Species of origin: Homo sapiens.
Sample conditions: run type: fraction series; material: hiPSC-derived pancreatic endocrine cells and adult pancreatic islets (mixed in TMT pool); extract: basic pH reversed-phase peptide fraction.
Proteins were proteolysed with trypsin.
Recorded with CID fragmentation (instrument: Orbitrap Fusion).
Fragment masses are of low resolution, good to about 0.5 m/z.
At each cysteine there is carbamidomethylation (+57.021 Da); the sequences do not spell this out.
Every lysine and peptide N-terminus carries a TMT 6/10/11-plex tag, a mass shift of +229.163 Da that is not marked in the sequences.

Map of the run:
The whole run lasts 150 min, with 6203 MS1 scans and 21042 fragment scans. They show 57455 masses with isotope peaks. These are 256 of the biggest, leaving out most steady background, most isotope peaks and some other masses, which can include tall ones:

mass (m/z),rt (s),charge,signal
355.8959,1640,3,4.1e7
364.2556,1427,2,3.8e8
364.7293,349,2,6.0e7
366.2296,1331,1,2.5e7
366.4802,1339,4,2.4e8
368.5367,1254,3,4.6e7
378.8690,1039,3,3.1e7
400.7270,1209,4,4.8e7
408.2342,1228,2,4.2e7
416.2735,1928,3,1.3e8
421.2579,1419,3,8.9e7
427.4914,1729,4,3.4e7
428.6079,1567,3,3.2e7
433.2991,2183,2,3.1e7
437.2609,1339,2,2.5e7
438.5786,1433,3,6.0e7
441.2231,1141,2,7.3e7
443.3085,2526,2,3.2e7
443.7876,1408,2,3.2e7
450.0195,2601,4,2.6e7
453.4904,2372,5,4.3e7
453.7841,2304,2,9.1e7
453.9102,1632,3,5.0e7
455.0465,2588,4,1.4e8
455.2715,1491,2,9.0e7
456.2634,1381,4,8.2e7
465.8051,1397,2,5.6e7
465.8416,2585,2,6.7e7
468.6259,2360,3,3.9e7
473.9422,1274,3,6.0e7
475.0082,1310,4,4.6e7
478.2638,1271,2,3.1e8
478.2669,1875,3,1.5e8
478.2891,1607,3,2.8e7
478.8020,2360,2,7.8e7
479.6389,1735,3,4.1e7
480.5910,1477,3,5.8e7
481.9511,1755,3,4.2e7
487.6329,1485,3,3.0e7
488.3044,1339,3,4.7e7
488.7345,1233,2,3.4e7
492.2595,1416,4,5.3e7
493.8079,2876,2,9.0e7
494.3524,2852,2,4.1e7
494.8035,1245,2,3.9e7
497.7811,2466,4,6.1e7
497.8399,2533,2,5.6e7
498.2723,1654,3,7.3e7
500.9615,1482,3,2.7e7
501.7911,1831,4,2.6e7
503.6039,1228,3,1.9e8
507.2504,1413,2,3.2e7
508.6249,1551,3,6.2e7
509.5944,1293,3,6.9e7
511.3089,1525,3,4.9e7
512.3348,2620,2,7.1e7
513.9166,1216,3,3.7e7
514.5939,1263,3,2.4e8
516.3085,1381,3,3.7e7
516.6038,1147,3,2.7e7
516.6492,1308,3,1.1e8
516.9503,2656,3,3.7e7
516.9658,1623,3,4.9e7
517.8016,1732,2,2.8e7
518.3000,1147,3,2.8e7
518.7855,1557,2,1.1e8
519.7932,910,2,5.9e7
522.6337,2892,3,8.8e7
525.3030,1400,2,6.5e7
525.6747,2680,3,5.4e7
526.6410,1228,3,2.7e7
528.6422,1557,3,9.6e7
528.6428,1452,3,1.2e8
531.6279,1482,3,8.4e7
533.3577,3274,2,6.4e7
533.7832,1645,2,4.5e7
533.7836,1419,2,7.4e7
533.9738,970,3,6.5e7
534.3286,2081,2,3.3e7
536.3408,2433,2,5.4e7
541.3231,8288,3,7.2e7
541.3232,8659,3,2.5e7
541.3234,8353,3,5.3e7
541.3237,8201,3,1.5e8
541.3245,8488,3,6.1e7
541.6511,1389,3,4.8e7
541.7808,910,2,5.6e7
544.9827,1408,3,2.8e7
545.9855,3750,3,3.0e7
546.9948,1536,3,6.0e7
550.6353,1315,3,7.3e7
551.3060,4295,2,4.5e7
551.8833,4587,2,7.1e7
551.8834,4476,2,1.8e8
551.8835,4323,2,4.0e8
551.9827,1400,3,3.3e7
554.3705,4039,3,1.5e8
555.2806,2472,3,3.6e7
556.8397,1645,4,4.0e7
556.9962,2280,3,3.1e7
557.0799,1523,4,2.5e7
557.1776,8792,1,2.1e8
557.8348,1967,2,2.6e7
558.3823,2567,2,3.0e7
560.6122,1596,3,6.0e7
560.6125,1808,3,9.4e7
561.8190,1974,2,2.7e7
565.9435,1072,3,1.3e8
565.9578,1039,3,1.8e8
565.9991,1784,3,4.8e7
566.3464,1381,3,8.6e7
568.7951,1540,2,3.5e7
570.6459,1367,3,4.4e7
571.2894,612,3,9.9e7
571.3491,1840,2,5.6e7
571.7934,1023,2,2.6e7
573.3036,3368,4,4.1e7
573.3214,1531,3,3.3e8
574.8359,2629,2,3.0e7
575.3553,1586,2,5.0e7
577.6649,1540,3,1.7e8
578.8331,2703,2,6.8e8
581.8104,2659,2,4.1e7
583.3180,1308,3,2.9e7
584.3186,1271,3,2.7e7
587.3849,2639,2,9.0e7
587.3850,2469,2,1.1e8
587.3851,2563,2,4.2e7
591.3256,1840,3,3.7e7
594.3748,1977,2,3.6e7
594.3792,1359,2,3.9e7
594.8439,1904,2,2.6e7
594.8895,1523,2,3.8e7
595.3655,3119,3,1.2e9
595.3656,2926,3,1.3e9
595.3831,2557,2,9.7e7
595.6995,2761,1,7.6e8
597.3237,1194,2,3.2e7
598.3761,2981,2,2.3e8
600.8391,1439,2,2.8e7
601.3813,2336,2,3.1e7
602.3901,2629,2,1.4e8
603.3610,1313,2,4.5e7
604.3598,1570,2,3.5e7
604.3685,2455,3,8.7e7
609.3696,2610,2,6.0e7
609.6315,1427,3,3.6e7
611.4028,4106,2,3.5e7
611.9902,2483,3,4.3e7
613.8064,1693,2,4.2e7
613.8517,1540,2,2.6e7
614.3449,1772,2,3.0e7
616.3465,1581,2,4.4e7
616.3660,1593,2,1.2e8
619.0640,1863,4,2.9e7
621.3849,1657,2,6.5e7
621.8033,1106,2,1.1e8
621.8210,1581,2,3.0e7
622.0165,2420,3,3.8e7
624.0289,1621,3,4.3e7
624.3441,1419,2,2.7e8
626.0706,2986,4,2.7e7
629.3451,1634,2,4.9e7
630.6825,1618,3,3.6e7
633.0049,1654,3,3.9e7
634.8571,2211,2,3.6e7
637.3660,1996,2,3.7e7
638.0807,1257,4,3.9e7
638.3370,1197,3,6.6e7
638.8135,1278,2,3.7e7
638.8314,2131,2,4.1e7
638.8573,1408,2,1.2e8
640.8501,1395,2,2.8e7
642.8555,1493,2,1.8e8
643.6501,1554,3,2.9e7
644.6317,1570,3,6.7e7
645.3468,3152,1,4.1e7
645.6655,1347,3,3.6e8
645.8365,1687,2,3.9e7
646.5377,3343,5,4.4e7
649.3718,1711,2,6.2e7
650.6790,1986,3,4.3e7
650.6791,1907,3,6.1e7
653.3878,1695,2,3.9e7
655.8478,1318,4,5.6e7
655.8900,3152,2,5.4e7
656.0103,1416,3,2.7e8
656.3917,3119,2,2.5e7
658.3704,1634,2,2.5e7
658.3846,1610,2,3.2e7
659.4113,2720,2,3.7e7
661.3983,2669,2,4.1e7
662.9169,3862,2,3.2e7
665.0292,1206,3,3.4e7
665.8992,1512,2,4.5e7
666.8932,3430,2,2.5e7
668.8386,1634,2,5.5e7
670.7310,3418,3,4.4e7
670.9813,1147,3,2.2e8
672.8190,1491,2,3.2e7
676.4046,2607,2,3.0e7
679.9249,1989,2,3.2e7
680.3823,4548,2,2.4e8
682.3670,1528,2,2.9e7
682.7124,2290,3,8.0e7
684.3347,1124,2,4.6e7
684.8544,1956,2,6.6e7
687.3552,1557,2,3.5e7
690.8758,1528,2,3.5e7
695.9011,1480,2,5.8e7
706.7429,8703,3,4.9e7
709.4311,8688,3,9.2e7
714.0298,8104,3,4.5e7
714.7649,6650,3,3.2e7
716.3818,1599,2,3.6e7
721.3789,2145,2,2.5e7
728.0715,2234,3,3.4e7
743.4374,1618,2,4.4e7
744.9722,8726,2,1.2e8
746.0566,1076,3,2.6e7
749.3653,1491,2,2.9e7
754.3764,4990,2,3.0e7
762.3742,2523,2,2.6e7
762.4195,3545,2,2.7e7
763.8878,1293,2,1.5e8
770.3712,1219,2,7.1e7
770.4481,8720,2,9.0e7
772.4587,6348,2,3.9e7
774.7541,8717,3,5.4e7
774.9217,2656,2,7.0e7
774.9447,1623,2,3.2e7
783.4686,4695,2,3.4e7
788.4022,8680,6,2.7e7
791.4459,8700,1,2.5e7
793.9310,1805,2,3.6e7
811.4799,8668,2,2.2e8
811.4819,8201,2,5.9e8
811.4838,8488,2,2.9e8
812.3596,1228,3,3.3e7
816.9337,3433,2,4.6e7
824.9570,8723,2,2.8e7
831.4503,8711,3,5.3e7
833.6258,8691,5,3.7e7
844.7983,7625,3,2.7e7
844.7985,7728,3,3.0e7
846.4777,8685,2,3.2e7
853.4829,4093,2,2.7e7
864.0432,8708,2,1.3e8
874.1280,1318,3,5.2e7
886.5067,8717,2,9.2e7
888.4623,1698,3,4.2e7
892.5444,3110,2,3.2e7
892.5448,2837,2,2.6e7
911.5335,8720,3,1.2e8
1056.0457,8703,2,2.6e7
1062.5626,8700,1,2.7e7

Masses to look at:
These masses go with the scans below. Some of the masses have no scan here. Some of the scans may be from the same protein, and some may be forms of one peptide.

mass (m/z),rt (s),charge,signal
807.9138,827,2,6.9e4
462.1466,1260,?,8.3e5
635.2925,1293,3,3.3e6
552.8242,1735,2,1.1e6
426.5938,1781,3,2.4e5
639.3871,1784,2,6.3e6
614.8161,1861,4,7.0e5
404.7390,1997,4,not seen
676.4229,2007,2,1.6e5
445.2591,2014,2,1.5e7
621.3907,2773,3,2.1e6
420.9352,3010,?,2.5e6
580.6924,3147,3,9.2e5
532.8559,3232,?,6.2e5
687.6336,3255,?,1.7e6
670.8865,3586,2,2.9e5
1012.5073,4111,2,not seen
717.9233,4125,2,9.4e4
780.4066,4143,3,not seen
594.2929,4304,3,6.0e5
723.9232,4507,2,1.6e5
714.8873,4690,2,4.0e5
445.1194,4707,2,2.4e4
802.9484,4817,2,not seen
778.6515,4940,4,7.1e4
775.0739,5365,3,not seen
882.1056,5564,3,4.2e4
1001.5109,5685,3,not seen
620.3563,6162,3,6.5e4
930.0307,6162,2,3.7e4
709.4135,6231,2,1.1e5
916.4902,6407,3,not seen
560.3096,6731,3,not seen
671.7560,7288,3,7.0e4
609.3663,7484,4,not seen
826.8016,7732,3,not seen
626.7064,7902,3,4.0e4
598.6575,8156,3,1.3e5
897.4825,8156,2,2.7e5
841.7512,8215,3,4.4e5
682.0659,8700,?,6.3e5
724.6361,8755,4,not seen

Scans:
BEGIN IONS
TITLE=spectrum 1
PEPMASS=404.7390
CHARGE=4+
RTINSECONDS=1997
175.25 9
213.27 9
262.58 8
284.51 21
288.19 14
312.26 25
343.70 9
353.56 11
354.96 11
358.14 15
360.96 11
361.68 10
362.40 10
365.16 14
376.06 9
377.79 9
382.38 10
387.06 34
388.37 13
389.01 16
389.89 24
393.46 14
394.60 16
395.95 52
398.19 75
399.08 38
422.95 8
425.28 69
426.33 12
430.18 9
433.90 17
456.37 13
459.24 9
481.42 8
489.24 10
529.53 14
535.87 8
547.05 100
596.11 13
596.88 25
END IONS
Peptide candidates: {"DFKQDVLHR": "very strong"}
From: Isoform 2 of Microtubule-actin cross-linking factor 1, isoforms 1/2/3/4/5 (MACF1, Q9UPN3-2) (or a close relative)
Annotation: b5^2 (547.05), y3 (425.28), y2 (312.26), y3 13C (426.33), b4^2 (489.24), y1 (175.25), y4^2 (262.58), b8^3 (481.42)

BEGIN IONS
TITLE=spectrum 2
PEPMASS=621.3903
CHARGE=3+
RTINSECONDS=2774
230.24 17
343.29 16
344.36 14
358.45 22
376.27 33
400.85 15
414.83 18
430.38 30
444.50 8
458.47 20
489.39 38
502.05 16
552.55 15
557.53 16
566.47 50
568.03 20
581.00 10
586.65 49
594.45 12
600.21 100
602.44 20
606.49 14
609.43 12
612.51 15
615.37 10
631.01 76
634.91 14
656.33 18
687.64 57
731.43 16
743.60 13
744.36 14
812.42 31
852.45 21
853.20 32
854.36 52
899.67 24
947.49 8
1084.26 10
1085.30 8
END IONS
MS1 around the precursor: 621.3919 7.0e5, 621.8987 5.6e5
Peptide candidates: {"KGAISSEEIIK": "very strong"}
From: Mediator of RNA polymerase II transcription subunit 4 (MED4, Q9NPJ6)
Annotation: b8^2 (631.01), b9^2 (687.64), b7^2 (566.47), y2 (489.39), y1 (376.27), b3^2 (358.45), b5^2 (458.47), y3 (602.44), b4^2 (414.83), y4 (731.43), b7-18^2 (557.53), b6^2 (502.05), b10^2 (744.36), precursor-18^3 (615.37), y6 (947.49)

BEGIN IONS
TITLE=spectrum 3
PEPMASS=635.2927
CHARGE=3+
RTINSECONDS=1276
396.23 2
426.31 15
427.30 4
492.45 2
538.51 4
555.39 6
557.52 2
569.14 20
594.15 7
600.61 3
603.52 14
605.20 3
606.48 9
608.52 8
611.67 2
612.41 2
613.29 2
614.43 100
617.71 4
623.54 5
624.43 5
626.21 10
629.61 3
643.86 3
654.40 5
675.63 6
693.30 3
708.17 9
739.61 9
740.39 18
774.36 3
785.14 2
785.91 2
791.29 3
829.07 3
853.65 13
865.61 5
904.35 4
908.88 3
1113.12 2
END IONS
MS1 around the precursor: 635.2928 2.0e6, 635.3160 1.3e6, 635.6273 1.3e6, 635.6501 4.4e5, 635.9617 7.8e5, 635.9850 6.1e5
Peptide candidates: {"DFM[Oxidation]GCQEHVEPGPR": "very strong"}
From: Matrix metalloproteinase-15 (MMP15, P51511)
Annotation: y4 (426.31), b8^2 (626.21), b10^2 (739.61), b9^2 (675.63), y5 (555.39), b13^2 (865.61), y6 (654.40), y4 13C (427.30), b7^2 (557.52), y7^2 (396.23), b2 (492.45)

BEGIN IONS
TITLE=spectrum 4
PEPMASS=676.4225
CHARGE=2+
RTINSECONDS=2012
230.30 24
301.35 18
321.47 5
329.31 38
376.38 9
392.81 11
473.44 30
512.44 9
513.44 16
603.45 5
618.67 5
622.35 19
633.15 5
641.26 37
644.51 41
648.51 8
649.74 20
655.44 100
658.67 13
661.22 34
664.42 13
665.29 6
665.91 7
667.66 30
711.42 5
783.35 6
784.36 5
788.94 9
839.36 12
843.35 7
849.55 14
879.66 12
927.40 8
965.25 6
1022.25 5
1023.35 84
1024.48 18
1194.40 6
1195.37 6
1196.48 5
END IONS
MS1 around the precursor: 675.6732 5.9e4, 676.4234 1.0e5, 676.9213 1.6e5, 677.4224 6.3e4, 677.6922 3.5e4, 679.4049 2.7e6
Peptide candidates: {"VPSPTPAPK": "very strong"}
From: Serine/arginine repetitive matrix protein 2 (SRRM2, Q9UQ35)
Annotation: y8 (1023.35), b1 (329.31), y4 (641.26), precursor-18^2 (667.66), y2 (473.44), y8 13C (1024.48), a1 (301.35), b3 (513.44), y6 (839.36), b7 (879.66), y8^2 (512.44), y1 (376.38), b5 (711.42), y4^2 (321.47)

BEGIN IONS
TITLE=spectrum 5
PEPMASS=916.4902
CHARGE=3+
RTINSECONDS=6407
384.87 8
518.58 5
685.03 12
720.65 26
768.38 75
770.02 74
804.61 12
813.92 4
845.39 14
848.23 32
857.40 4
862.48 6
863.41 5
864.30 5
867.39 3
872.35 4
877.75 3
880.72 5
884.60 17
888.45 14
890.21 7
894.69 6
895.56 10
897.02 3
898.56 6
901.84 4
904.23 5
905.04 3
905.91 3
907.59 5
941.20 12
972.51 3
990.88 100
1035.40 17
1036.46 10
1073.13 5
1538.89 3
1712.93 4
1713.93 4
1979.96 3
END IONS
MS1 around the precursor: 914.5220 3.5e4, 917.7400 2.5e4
Peptide candidates: {"M[Oxidation]PDEPEEPVVAVSSPAVPPPTK": "weak"}
From: Bromodomain-containing protein 4 (BRD4, O60885), if the peptide is right
Annotation: b17^2 (990.88), y5 (768.38), b12^2 (770.02), b14-18^2 (848.23), b11^2 (720.65), y8 (1035.40), b10^2 (685.03), b13-18^2 or b13-17^2 (804.61), b16^2 (941.20), y8 13C (1036.46), y5^2 (384.87), b7 (1073.13), b17 (1979.96), y6 (867.39)

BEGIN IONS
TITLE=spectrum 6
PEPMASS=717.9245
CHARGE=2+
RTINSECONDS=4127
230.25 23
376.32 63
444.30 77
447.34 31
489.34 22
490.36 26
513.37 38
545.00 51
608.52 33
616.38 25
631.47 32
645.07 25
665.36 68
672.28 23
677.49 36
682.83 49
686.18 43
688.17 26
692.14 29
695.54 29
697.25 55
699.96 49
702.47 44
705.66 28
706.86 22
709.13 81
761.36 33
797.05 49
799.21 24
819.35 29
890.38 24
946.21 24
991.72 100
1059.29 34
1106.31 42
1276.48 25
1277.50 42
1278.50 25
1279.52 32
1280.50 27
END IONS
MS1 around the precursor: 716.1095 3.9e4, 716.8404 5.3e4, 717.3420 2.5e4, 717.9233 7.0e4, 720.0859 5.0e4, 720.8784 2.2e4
Peptide candidates: {"VDTAGCLLK": "very strong"}
From: Dyslexia-associated protein KIAA0319 (KIAA0319, Q5VV43)
Annotation: y7 (991.72), precursor-18^2 (709.13), b2 (444.30), y1 (376.32), b3 (545.00), y8 (1106.31), b8 (1059.29), y5 (819.35), b4 (616.38), b7 (946.21), y6 (890.38), y2 (489.34)

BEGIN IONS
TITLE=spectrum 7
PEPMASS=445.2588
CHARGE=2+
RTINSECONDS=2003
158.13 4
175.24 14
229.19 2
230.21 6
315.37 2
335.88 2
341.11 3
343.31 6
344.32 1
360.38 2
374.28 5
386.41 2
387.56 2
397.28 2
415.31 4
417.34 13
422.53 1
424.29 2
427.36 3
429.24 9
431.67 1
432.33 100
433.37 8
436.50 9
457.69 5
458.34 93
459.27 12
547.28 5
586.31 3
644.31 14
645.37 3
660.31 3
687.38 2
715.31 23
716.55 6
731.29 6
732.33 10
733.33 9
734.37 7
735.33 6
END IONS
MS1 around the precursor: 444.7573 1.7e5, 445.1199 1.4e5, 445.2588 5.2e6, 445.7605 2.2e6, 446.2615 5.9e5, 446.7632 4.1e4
Peptide candidates: no reliable match

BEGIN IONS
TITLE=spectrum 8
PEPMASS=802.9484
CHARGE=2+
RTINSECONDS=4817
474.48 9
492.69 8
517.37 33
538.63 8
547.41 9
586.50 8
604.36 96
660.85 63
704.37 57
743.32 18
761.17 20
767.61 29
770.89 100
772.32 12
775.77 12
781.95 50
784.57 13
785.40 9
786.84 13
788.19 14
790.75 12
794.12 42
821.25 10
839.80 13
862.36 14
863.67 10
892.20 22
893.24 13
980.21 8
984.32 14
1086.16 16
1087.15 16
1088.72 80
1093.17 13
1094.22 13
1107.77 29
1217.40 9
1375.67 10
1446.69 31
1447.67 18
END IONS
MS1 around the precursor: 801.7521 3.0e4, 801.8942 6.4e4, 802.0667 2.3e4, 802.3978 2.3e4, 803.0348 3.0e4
Peptide candidates: {"SAEPELQYVALR": "weak"}
From: AP-1 complex subunit beta-1 (AP1B1, Q10567), if the peptide is right
Annotation: y5-17 (604.36), y9 (1088.72), precursor-18^2 (794.12), b3 (517.37), b5 (743.32), b7 (984.32), y7 (862.36), y10 (1217.40), b7^2 (492.69)

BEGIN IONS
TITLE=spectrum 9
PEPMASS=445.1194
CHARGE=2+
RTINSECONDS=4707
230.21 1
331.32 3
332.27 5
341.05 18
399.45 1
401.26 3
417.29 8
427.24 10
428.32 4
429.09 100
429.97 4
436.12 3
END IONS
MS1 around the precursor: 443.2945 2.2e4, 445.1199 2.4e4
Peptide candidates: not identified

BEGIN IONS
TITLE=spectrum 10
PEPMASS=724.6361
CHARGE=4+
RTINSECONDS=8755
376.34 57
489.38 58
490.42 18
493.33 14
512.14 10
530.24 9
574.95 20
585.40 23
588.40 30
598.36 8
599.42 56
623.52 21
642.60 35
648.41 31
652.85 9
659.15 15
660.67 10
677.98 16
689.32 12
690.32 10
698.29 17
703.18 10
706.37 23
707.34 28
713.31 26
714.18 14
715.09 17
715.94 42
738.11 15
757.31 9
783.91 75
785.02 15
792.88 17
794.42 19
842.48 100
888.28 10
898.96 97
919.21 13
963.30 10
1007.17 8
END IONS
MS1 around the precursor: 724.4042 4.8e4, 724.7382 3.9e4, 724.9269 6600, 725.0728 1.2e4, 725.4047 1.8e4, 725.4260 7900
Peptide candidates: no reliable match

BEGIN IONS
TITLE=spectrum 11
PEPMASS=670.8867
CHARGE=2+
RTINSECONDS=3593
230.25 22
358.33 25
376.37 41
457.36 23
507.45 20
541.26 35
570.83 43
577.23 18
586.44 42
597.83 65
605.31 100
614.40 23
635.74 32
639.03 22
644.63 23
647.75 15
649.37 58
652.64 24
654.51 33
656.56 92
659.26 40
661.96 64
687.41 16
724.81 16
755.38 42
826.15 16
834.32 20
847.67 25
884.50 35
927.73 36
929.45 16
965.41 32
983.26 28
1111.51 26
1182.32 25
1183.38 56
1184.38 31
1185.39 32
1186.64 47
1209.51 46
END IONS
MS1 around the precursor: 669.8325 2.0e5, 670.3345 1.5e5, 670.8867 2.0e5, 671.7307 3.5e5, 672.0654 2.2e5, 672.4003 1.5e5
Peptide candidates: {"GAVETFMK": "very strong"}
From: Integrator complex subunit 6 (INTS6, Q9UL03)
Annotation: precursor-18^2 (661.96), y4 (755.38), b4 (586.44), y1 (376.37), y5 (884.50), y3 (654.51), b7 (965.41), b2 (358.33), b3 (457.36), y2 (507.45), b6 (834.32), b5 (687.41)

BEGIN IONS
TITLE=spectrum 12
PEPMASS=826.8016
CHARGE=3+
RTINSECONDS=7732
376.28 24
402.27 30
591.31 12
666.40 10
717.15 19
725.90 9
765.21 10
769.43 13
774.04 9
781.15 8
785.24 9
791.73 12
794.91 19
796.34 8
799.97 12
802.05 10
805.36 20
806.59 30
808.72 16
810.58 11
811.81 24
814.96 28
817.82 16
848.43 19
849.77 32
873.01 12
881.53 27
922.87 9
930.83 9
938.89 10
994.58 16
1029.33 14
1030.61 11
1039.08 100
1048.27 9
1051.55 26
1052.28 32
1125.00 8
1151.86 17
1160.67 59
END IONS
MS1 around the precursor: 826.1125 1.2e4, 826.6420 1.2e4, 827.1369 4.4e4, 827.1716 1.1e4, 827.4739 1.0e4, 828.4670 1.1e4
Peptide candidates: {"GDSIDQCALIQSIKDK": "very strong"}
From: Collagen alpha-3(VI) chain (COL6A3, P12111)
Annotation: y14^2 (1039.08), b15^2 (1052.28), b2 (402.27), y11^2 (881.53), y1 (376.28), b5 (717.15), y3 (848.43), b14^2 (994.58), y10^2 (817.82), y12^2 (938.89)

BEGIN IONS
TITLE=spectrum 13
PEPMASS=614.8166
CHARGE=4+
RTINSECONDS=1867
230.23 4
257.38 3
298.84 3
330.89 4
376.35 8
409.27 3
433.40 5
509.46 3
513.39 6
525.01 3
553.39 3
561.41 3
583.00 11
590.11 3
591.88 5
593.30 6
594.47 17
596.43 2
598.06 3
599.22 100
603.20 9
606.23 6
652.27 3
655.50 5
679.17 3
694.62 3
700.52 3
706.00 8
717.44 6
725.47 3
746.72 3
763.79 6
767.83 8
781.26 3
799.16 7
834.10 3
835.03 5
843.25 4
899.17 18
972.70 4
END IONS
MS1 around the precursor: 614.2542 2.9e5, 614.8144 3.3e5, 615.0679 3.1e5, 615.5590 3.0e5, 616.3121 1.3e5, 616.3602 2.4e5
Peptide candidates: {"YCVEEEEKAAEM[Oxidation]HK": "very strong"}
From: General transcription factor II-I (GTF2I, P78347)
Annotation: b11^2 (899.17), y1 (376.35), b9^2 (799.16), y2 (513.39), b12^2 (972.70), b3 (652.27), b2 (553.39)

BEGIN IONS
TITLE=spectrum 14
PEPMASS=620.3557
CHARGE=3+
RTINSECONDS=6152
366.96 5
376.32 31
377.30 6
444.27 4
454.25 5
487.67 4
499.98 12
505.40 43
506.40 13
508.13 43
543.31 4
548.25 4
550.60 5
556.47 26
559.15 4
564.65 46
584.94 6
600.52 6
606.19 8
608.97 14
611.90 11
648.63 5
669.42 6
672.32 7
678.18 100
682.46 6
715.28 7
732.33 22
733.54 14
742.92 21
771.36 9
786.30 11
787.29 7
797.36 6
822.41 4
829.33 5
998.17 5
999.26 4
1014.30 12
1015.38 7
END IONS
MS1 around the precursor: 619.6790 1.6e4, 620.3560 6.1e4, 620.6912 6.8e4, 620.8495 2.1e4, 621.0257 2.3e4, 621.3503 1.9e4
Peptide candidates: {"EIAEVNEINLEK": "very strong"}
From: Kinetochore-associated protein 1 (KNTC1, P50748)
Annotation: b10^2 (678.18), b8^2 (564.65), y2 (505.40), b7^2 (508.13), y1 (376.32), y4 (732.33), y2 13C (506.40), b7 (1014.30), b5 (771.36), b4 (672.32), b7 13C (1015.38), y4-17 (715.28), y1 13C (377.30), b2-18 (454.25), y6^2 (487.67), b3 (543.31), a2 (444.27)

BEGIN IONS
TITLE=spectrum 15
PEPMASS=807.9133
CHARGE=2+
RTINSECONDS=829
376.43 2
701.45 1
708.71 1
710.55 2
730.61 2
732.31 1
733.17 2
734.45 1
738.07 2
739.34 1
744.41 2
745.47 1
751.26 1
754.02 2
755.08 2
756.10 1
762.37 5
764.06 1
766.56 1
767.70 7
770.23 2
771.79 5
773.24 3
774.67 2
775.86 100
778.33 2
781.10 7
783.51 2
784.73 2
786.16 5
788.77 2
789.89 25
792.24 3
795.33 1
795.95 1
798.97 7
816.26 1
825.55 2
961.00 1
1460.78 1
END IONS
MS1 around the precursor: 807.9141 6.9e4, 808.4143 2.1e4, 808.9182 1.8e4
Peptide candidates: {"QNYEEM[Oxidation]QAK": "strong"}
From: DNA-directed RNA polymerase II subunit GRINL1A (POLR2M, P0CAP2)
Annotation: precursor-18^2 (798.97)

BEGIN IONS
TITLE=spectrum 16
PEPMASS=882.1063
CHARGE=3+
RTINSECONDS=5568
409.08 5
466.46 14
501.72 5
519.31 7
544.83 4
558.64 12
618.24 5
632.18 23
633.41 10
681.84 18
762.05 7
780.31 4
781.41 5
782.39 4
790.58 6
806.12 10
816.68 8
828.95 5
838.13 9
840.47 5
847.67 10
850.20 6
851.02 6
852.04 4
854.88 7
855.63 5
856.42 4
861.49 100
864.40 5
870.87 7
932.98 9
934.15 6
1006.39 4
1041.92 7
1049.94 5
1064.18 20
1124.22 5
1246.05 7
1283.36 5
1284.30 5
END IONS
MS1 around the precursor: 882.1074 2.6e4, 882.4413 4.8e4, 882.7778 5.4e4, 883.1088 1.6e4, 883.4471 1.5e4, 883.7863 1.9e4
Peptide candidates: {"KNDDALFVCGTNAFNPSCR": "very strong"}
From: Semaphorin-6A (SEMA6A, Q9H2E6)
Annotation: b7^2 (632.18), b8^2 (681.84), b4^2 (466.46), b6^2 (558.64), b13^2 (932.98), b3 (816.68), y4 (519.31), b3^2 (409.08), b11^2 (840.47), y6 (780.31)

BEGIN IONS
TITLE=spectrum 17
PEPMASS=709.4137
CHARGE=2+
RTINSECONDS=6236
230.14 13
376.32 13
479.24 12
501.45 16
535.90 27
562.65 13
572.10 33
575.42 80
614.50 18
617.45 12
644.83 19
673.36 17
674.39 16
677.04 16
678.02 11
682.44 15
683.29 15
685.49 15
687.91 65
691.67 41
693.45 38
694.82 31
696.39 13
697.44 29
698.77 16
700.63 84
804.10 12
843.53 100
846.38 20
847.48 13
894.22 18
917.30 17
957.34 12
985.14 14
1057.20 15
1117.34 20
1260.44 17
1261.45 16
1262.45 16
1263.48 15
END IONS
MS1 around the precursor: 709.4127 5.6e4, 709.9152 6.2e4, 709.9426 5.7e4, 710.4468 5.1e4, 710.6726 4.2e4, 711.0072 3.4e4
Peptide candidates: {"ATVLNDLSSLR": "strong"}
From: Centrosomal protein of 135 kDa (CEP135, Q66GS9)
Annotation: b6 (843.53), precursor-18^2 (700.63), y5 (575.42), b4 (614.50), y6-17 (673.36), b3 (501.45)

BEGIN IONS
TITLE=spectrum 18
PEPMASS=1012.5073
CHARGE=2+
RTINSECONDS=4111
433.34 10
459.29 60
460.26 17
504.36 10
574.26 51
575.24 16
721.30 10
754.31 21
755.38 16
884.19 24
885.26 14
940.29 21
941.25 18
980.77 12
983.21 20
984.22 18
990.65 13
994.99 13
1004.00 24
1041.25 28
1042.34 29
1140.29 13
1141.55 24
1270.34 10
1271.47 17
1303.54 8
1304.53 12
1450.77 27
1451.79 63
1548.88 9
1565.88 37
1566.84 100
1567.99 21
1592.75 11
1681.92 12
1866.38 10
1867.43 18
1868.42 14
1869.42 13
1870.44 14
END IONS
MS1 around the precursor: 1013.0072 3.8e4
Peptide candidates: {"NN[Deamidated]DFYVTGESYAGK": "strong", "N[Deamidated]NDFYVTGESYAGK": "very weak"}
Positional isomers that this scan does not fully resolve.
From: Probable serine carboxypeptidase CPVL (CPVL, Q9H3G5)
Annotation under the best match: b2 (459.29), b3 (574.26), y12 (1565.88), y8 (1041.25), y11 (1450.77), b8 (1141.55), b5 (884.19), y5 (754.31), y7 (940.29), b6 (983.21), b2 13C (460.26), b3 13C (575.24), b5 13C (885.26), y2 (433.34), b4 (721.30), y3 (504.36), b9 (1270.34), y10 (1303.54)

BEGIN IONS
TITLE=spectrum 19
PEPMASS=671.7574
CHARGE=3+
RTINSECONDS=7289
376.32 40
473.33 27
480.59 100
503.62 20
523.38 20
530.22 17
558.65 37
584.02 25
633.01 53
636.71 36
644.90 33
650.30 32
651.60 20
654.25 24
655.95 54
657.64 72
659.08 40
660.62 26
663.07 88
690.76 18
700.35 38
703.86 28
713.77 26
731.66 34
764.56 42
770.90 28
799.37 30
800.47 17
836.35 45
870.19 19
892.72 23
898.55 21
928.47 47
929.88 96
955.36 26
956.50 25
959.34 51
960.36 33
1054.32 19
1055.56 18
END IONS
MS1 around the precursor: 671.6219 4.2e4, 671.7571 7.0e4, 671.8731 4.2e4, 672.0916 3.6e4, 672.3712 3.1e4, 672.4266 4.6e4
Peptide candidates: {"ILEDVVGVPEKK": "very strong"}
From: Targeting protein for Xklp2 (TPX2, Q9ULW0)
Annotation: y8^2 (657.64), y4 (959.34), y11^2 (836.35), y1 (376.32), b4 (700.35), y6^2 (558.65), y4 13C (960.36), b5 (799.37), b7 (955.36), b6 (898.55), b5 13C (800.47)

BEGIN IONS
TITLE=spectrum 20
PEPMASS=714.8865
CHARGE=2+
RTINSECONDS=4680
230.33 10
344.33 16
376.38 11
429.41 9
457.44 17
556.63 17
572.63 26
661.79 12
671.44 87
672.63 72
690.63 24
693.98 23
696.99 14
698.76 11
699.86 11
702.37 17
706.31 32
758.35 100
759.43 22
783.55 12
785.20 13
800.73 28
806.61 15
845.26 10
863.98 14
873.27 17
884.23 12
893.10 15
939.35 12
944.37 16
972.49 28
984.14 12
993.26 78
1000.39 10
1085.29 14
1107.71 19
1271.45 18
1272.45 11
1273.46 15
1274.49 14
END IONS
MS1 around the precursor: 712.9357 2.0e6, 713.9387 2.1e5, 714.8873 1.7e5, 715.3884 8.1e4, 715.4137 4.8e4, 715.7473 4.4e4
Peptide candidates: {"NLVDSSVYFR": "very strong"}
From: BLOC-1-related complex subunit 8 (BORCS8, Q96FH0)
Annotation: y6 (758.35), y5 or b4 (671.44), precursor-18^2 (706.31), y8 (972.49), y6 13C (759.43), b8 (1107.71), b2 (457.44), y7 (873.27), b3 (556.63), b7 (944.37), b1 (344.33), a2 (429.41)

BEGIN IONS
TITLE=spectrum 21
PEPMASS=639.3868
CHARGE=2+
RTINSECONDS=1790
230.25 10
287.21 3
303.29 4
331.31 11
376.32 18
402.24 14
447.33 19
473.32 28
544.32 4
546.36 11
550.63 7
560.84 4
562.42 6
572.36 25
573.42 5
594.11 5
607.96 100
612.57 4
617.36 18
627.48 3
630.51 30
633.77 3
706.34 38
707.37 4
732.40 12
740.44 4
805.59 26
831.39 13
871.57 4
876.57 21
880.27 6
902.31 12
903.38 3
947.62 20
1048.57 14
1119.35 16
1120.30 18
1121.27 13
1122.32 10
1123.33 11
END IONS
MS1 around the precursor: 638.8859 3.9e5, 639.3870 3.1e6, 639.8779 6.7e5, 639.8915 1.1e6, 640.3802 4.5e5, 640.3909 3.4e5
Peptide candidates: {"TAAVCVAK": "very strong"}
From: AP-1 complex subunit beta-1 (AP1B1, Q10567) (or a close relative)
Annotation: y4 (706.34), precursor-18^2 (630.51), b3 (473.32), y5 (805.59), b4 (572.36), y6 (876.57), y7 (947.62), y2 (447.33), y1 (376.32), b2 (402.24), b6 (831.39), b5 (732.40), y3 (546.36), b1 (331.31), b4 13C (573.42), a4 (544.32), y4 13C (707.37), a1 (303.29)

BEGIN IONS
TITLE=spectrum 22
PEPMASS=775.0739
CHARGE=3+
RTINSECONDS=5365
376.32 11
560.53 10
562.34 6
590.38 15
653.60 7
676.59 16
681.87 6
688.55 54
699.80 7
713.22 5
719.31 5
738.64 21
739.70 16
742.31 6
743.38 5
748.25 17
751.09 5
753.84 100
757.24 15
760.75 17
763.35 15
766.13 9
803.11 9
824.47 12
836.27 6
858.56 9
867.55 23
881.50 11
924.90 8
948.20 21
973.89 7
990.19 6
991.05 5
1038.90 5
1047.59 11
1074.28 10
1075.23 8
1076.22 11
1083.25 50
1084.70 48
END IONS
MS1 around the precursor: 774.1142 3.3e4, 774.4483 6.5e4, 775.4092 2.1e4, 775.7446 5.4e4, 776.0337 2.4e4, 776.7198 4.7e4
Peptide candidates: {"NMDENDKGWVNWK": "very strong"}
From: tRNA methyltransferase 10 homolog A (TRMT10A, Q8TBZ6)
Annotation: y7^2 (688.55), y10^2 (867.55), y3 (676.59), b3 (590.38), b10^2 (824.47), b11^2 (881.50), y1 (376.32), b9-18^2 (766.13), y9^2 (803.11), y10-18^2 (858.56), y11^2 (924.90), b7^2 (653.60), b8^2 (681.87), b4 (719.31)

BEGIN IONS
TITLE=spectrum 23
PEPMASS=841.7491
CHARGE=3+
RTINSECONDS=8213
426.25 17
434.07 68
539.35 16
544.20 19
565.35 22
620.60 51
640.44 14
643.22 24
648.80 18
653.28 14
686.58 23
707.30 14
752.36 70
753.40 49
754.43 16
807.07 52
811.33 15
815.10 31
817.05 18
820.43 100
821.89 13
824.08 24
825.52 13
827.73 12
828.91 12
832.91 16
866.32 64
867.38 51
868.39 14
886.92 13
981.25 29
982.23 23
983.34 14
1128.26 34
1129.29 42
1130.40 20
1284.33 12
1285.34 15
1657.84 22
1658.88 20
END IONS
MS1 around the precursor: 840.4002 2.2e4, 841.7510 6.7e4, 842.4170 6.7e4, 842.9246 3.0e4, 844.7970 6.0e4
Peptide candidates: {"YIM[Oxidation]VPSGN[Deamidated]MGVFDPTEIHNR": "very weak", "YIM[Oxidation]VPSGNMGVFDPTEIHNR via the M+1 peak": "very weak", "YIM[Oxidation]VPSGNMGVFDPTEIHN[Deamidated]R": "very weak"}
From: Protein cornichon homolog 4 (CNIH4, Q9P003), if the peptide is right
Annotation under the best match: b13-18^2 (820.43), b4 (752.36), y7^2 (434.07), y7 (866.32), y9 (1128.26), y8 (981.25), y11^2 (643.22), y8 13C (982.23), b13 (1657.84), b13 13C (1658.88), b10^2 (648.80), y3 (426.25), y4 (539.35), b3 (653.28), y11 (1284.33)

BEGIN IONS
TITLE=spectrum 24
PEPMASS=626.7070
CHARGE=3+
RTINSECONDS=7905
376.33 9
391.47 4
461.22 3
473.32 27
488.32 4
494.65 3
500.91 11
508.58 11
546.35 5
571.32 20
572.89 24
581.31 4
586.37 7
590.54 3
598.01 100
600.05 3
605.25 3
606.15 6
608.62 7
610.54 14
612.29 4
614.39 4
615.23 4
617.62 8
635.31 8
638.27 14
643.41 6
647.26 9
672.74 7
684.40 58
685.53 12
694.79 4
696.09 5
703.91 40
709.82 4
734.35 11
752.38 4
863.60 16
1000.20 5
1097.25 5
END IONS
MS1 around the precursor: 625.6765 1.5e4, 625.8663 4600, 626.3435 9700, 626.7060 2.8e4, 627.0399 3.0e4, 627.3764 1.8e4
Peptide candidates: {"EVLIPPHEVFLVTR": "very strong"}
From: Ecto-ADP-ribosyltransferase 5 (ART5, Q96L15)
Annotation: y10^2 (598.01), b4 (684.40), b8^2 (572.89), b3 (571.32), y7 (863.60), b4 13C (685.53), y6 (734.35), y8^2 (500.91), b7^2 (508.58), y5 (635.31), b10^2 (696.09), b11^2 (752.38), y4 (488.32)

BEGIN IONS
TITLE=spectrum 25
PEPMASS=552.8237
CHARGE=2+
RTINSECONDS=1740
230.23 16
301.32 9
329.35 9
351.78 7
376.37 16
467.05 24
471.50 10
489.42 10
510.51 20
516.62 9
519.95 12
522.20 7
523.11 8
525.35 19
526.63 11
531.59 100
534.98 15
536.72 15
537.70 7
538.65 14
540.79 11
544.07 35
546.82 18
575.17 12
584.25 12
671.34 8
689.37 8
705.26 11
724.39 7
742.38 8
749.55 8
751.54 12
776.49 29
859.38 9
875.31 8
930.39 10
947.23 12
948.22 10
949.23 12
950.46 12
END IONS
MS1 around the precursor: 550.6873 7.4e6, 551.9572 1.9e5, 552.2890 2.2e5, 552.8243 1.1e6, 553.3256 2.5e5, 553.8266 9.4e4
Peptide candidates: {"VAAMSVAAR": "very strong"}
From: Pre-mRNA-splicing factor ATP-dependent RNA helicase DHX16 (DHX16, O60231)
Annotation: precursor-18^2 (544.07), y8 (776.49), b4-18 (584.25), y7 (705.26), b3 (471.50), b8 (930.39), a1 (301.32), b1 (329.35), b7 (859.38), b5-18 (671.34), b5 (689.37)

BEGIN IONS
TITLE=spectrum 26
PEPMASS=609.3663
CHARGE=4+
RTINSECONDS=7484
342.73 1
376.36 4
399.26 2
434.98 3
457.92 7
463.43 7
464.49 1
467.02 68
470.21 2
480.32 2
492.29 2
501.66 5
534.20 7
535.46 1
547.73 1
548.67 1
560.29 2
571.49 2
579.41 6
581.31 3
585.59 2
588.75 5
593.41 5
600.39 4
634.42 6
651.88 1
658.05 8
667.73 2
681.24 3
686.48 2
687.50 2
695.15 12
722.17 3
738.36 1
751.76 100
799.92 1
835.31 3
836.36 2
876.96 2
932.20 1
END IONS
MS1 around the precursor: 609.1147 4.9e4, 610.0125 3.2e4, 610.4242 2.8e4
Peptide candidates: {"KPELVISYLPPGM[Oxidation]ASK via the M+1 peak": "strong", "KPELVISYLPP[Oxidation]GMASK via the M+1 peak": "very weak"}
Positional isomers that this scan does not fully resolve.
From: General transcription factor II-I (GTF2I, P78347)
Annotation under the best match: b9^2 (751.76), y7^2 (467.02), b8^2 (695.15), y3 (534.20), y6 (835.31), y4 (681.24), b12^2 (876.96), y6 13C (836.36)

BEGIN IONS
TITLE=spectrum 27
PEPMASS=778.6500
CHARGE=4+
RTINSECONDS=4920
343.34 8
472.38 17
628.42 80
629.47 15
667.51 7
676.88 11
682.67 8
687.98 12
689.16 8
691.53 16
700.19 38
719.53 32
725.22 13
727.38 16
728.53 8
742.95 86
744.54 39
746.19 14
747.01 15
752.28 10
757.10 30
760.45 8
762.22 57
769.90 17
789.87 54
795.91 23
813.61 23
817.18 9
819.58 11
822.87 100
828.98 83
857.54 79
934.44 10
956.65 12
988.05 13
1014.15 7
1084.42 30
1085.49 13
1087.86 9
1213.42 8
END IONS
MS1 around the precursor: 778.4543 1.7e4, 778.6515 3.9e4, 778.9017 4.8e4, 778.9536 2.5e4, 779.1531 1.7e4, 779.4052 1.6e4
Peptide candidates: {"DVTLQGEHQHLPEPGCQQTVPLSVGR": "strong"}
From: Isoform 3 of Methenyltetrahydrofolate synthase domain-containing protein (MTHFSD, Q2M296-3) (or a close relative)
Annotation: b20^3 (828.98), y6 (628.42), b13^2 (857.54), b18^3 (762.22), b11^2 (744.54), y13^2 (700.19), b17^3 (719.53), y10 (1084.42), y20^3 (757.10), b19^3 (795.91), y7 (727.38), y6 13C (629.47), y10 13C (1085.49), y9 (956.65), b10^2 (687.98), b16^3 (676.88), b15^2 (934.44), y7 13C (728.53)

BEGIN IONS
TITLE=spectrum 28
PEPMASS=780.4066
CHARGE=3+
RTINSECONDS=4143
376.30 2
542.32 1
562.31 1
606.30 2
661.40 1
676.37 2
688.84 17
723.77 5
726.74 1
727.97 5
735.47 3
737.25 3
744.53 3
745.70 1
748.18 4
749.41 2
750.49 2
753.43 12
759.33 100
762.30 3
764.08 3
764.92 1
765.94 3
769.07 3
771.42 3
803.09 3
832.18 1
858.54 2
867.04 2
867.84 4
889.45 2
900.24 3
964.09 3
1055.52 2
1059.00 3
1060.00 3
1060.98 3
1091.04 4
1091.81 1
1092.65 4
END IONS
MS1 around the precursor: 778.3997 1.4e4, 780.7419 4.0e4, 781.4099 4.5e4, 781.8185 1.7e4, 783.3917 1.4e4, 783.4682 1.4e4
Compared with scan 22, the neutral mass is about 16.00 Da heavier. The peaks in common include scan 22's y1, y3, y7^2 and y9^2. Shifted by that mass: that scan's b4 to 735.47.
Peptide candidates: {"NM[Oxidation]DENDKGWVNWK": "very strong"}
From: tRNA methyltransferase 10 homolog A (TRMT10A, Q8TBZ6)
Annotation: y7^2 (688.84), b4 (735.47), y9^2 (803.09), y3 (676.37), y1 (376.30)

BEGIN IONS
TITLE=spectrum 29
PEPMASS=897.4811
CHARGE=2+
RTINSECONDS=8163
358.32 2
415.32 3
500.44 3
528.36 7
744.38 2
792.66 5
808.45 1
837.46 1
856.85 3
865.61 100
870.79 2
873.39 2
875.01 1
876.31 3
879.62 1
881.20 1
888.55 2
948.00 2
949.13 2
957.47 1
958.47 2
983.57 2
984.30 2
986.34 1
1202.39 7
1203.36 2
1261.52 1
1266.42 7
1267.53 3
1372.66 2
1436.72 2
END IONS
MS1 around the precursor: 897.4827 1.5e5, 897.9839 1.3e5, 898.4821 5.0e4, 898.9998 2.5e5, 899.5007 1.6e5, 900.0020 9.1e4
Peptide candidates: {"QGLPFTIFQGGM[Oxidation]PR": "strong"}
From: LLGL scribble cell polarity complex component 2 (LLGL2, Q6P1M3)
Annotation: y11 (1266.42), b3 (528.36), a3 (500.44), y11 13C (1267.53), b2 (415.32)

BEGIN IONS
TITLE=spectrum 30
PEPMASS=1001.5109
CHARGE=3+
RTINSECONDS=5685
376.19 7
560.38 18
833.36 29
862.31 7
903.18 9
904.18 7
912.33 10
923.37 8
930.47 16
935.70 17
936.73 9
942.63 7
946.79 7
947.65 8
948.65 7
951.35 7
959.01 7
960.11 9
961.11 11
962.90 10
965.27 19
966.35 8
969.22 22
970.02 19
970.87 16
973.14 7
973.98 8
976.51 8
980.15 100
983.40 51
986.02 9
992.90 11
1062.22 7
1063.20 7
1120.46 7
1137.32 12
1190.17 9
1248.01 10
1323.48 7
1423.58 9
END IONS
Peptide candidates: no confident match

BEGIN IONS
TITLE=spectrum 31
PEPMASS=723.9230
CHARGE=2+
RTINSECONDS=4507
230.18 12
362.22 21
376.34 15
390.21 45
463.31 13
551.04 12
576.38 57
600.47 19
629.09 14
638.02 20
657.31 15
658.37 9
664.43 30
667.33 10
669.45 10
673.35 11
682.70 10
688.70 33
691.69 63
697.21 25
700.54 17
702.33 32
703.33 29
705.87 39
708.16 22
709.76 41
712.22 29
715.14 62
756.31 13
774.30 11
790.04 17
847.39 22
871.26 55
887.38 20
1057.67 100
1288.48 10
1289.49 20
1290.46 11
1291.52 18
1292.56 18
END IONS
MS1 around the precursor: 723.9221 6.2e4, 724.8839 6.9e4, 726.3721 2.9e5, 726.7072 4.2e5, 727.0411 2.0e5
Peptide candidates: {"CPLGVDISK": "very strong"}
From: tRNA N6-adenosine threonylcarbamoyltransferase, mitochondrial (OSGEPL1, Q9H4B0)
Annotation: y8 (1057.67), y4 (691.69), precursor-18^2 (715.14), y3 (576.38), b6 (871.26), b1 (390.21), y6 (847.39), a1 (362.22), b3 (600.47), y1 (376.34), b4 (657.31), b5 (756.31), y2 (463.31), y4-18 (673.35)

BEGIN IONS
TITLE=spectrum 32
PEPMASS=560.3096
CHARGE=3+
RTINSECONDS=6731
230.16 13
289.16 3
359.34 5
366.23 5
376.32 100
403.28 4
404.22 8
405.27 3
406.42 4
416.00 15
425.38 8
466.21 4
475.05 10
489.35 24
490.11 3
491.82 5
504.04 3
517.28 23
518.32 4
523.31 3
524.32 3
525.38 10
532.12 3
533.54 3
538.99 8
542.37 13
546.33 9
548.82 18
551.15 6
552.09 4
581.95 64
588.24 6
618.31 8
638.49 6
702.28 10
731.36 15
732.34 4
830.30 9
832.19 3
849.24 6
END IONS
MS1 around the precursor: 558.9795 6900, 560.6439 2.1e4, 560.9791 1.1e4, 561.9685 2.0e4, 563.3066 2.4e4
Peptide candidates: {"QFILVM[Oxidation]NALDNR": "very strong"}
From: SUMO-activating enzyme subunit 2 (UBA2, Q9UBT2)
Annotation: b8^2 (581.95), b6^2 (489.35), y4 (517.28), b4 (731.36), b5^2 or y7-18^2 (416.00), y6 (702.28), y8^2 (475.05), b7^2 (546.33), b5 (830.30), y3 (404.22), b3 (618.31), y7^2 (425.38), y5 (588.24), y7 (849.24), b9^2 (638.49), y4 13C (518.32), b4 13C (732.34), y2 (289.16), y3 13C (405.27)

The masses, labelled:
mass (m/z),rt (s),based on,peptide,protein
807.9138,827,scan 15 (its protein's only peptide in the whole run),QNYEEM[Oxidation]QAK,POLR2M (rests on one peptide)
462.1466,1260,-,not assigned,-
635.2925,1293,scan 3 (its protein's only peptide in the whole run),DFM[Oxidation]GCQEHVEPGPR,MMP15 (rests on one peptide)
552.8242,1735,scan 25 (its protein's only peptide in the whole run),VAAMSVAAR,DHX16 (rests on one peptide)
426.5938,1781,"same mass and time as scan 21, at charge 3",TAAVCVAK,AP1B1 (or a close relative)
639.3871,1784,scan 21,TAAVCVAK,AP1B1 (or a close relative)
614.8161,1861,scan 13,YCVEEEEKAAEM[Oxidation]HK,GTF2I
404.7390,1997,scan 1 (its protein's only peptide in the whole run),DFKQDVLHR,MACF1 (or a close relative) (rests on one peptide)
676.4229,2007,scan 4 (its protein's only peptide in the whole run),VPSPTPAPK,SRRM2 (rests on one peptide)
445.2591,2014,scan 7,not assigned,-
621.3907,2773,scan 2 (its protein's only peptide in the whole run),KGAISSEEIIK,MED4 (rests on one peptide)
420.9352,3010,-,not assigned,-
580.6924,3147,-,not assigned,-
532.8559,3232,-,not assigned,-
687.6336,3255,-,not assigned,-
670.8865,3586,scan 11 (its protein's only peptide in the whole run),GAVETFMK,INTS6 (rests on one peptide)
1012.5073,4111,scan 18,NN[Deamidated]DFYVTGESYAGK (site uncertain),CPVL
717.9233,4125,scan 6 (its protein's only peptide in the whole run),VDTAGCLLK,KIAA0319 (rests on one peptide)
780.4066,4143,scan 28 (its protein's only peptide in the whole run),NM[Oxidation]DENDKGWVNWK,TRMT10A (rests on one peptide)
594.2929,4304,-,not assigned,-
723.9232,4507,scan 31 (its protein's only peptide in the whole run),CPLGVDISK,OSGEPL1 (rests on one peptide)
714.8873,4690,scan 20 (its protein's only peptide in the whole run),NLVDSSVYFR,BORCS8 (rests on one peptide)
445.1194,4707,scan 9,not assigned,-
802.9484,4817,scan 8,SAEPELQYVALR (only a guess),"AP1B1, if the peptide is right"
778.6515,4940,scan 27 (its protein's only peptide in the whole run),DVTLQGEHQHLPEPGCQQTVPLSVGR,MTHFSD (or a close relative) (rests on one peptide)
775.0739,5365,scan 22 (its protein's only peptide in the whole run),NMDENDKGWVNWK,TRMT10A (rests on one peptide)
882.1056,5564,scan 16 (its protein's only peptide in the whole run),KNDDALFVCGTNAFNPSCR,SEMA6A (rests on one peptide)
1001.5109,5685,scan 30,not assigned,-
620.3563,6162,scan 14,EIAEVNEINLEK,KNTC1
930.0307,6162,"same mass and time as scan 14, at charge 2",EIAEVNEINLEK,KNTC1
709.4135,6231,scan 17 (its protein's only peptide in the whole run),ATVLNDLSSLR,CEP135 (rests on one peptide)
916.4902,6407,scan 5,M[Oxidation]PDEPEEPVVAVSSPAVPPPTK (uncertain),"BRD4, if the peptide is right"
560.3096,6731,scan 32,QFILVM[Oxidation]NALDNR,UBA2
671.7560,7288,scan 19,ILEDVVGVPEKK,TPX2
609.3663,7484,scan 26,KPELVISYLPPGM[Oxidation]ASK via the M+1 peak (site uncertain),GTF2I
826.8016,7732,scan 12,GDSIDQCALIQSIKDK,COL6A3
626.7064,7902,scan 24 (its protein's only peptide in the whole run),EVLIPPHEVFLVTR,ART5 (rests on one peptide)
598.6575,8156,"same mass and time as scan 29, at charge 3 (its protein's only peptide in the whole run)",QGLPFTIFQGGM[Oxidation]PR,LLGL2 (rests on one peptide)
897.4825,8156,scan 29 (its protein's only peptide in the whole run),QGLPFTIFQGGM[Oxidation]PR,LLGL2 (rests on one peptide)
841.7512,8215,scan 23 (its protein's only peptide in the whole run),YIM[Oxidation]VPSGN[Deamidated]MGVFDPTEIHNR (only a guess),"CNIH4, if the peptide is right (rests on one peptide)"
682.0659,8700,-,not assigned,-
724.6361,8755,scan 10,not assigned,-

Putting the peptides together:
- Scans 13 and 26: 2 peptides of General transcription factor II-I (GTF2I, P78347). These scans cover residues 79-92 and 645-660 of its 998 residues.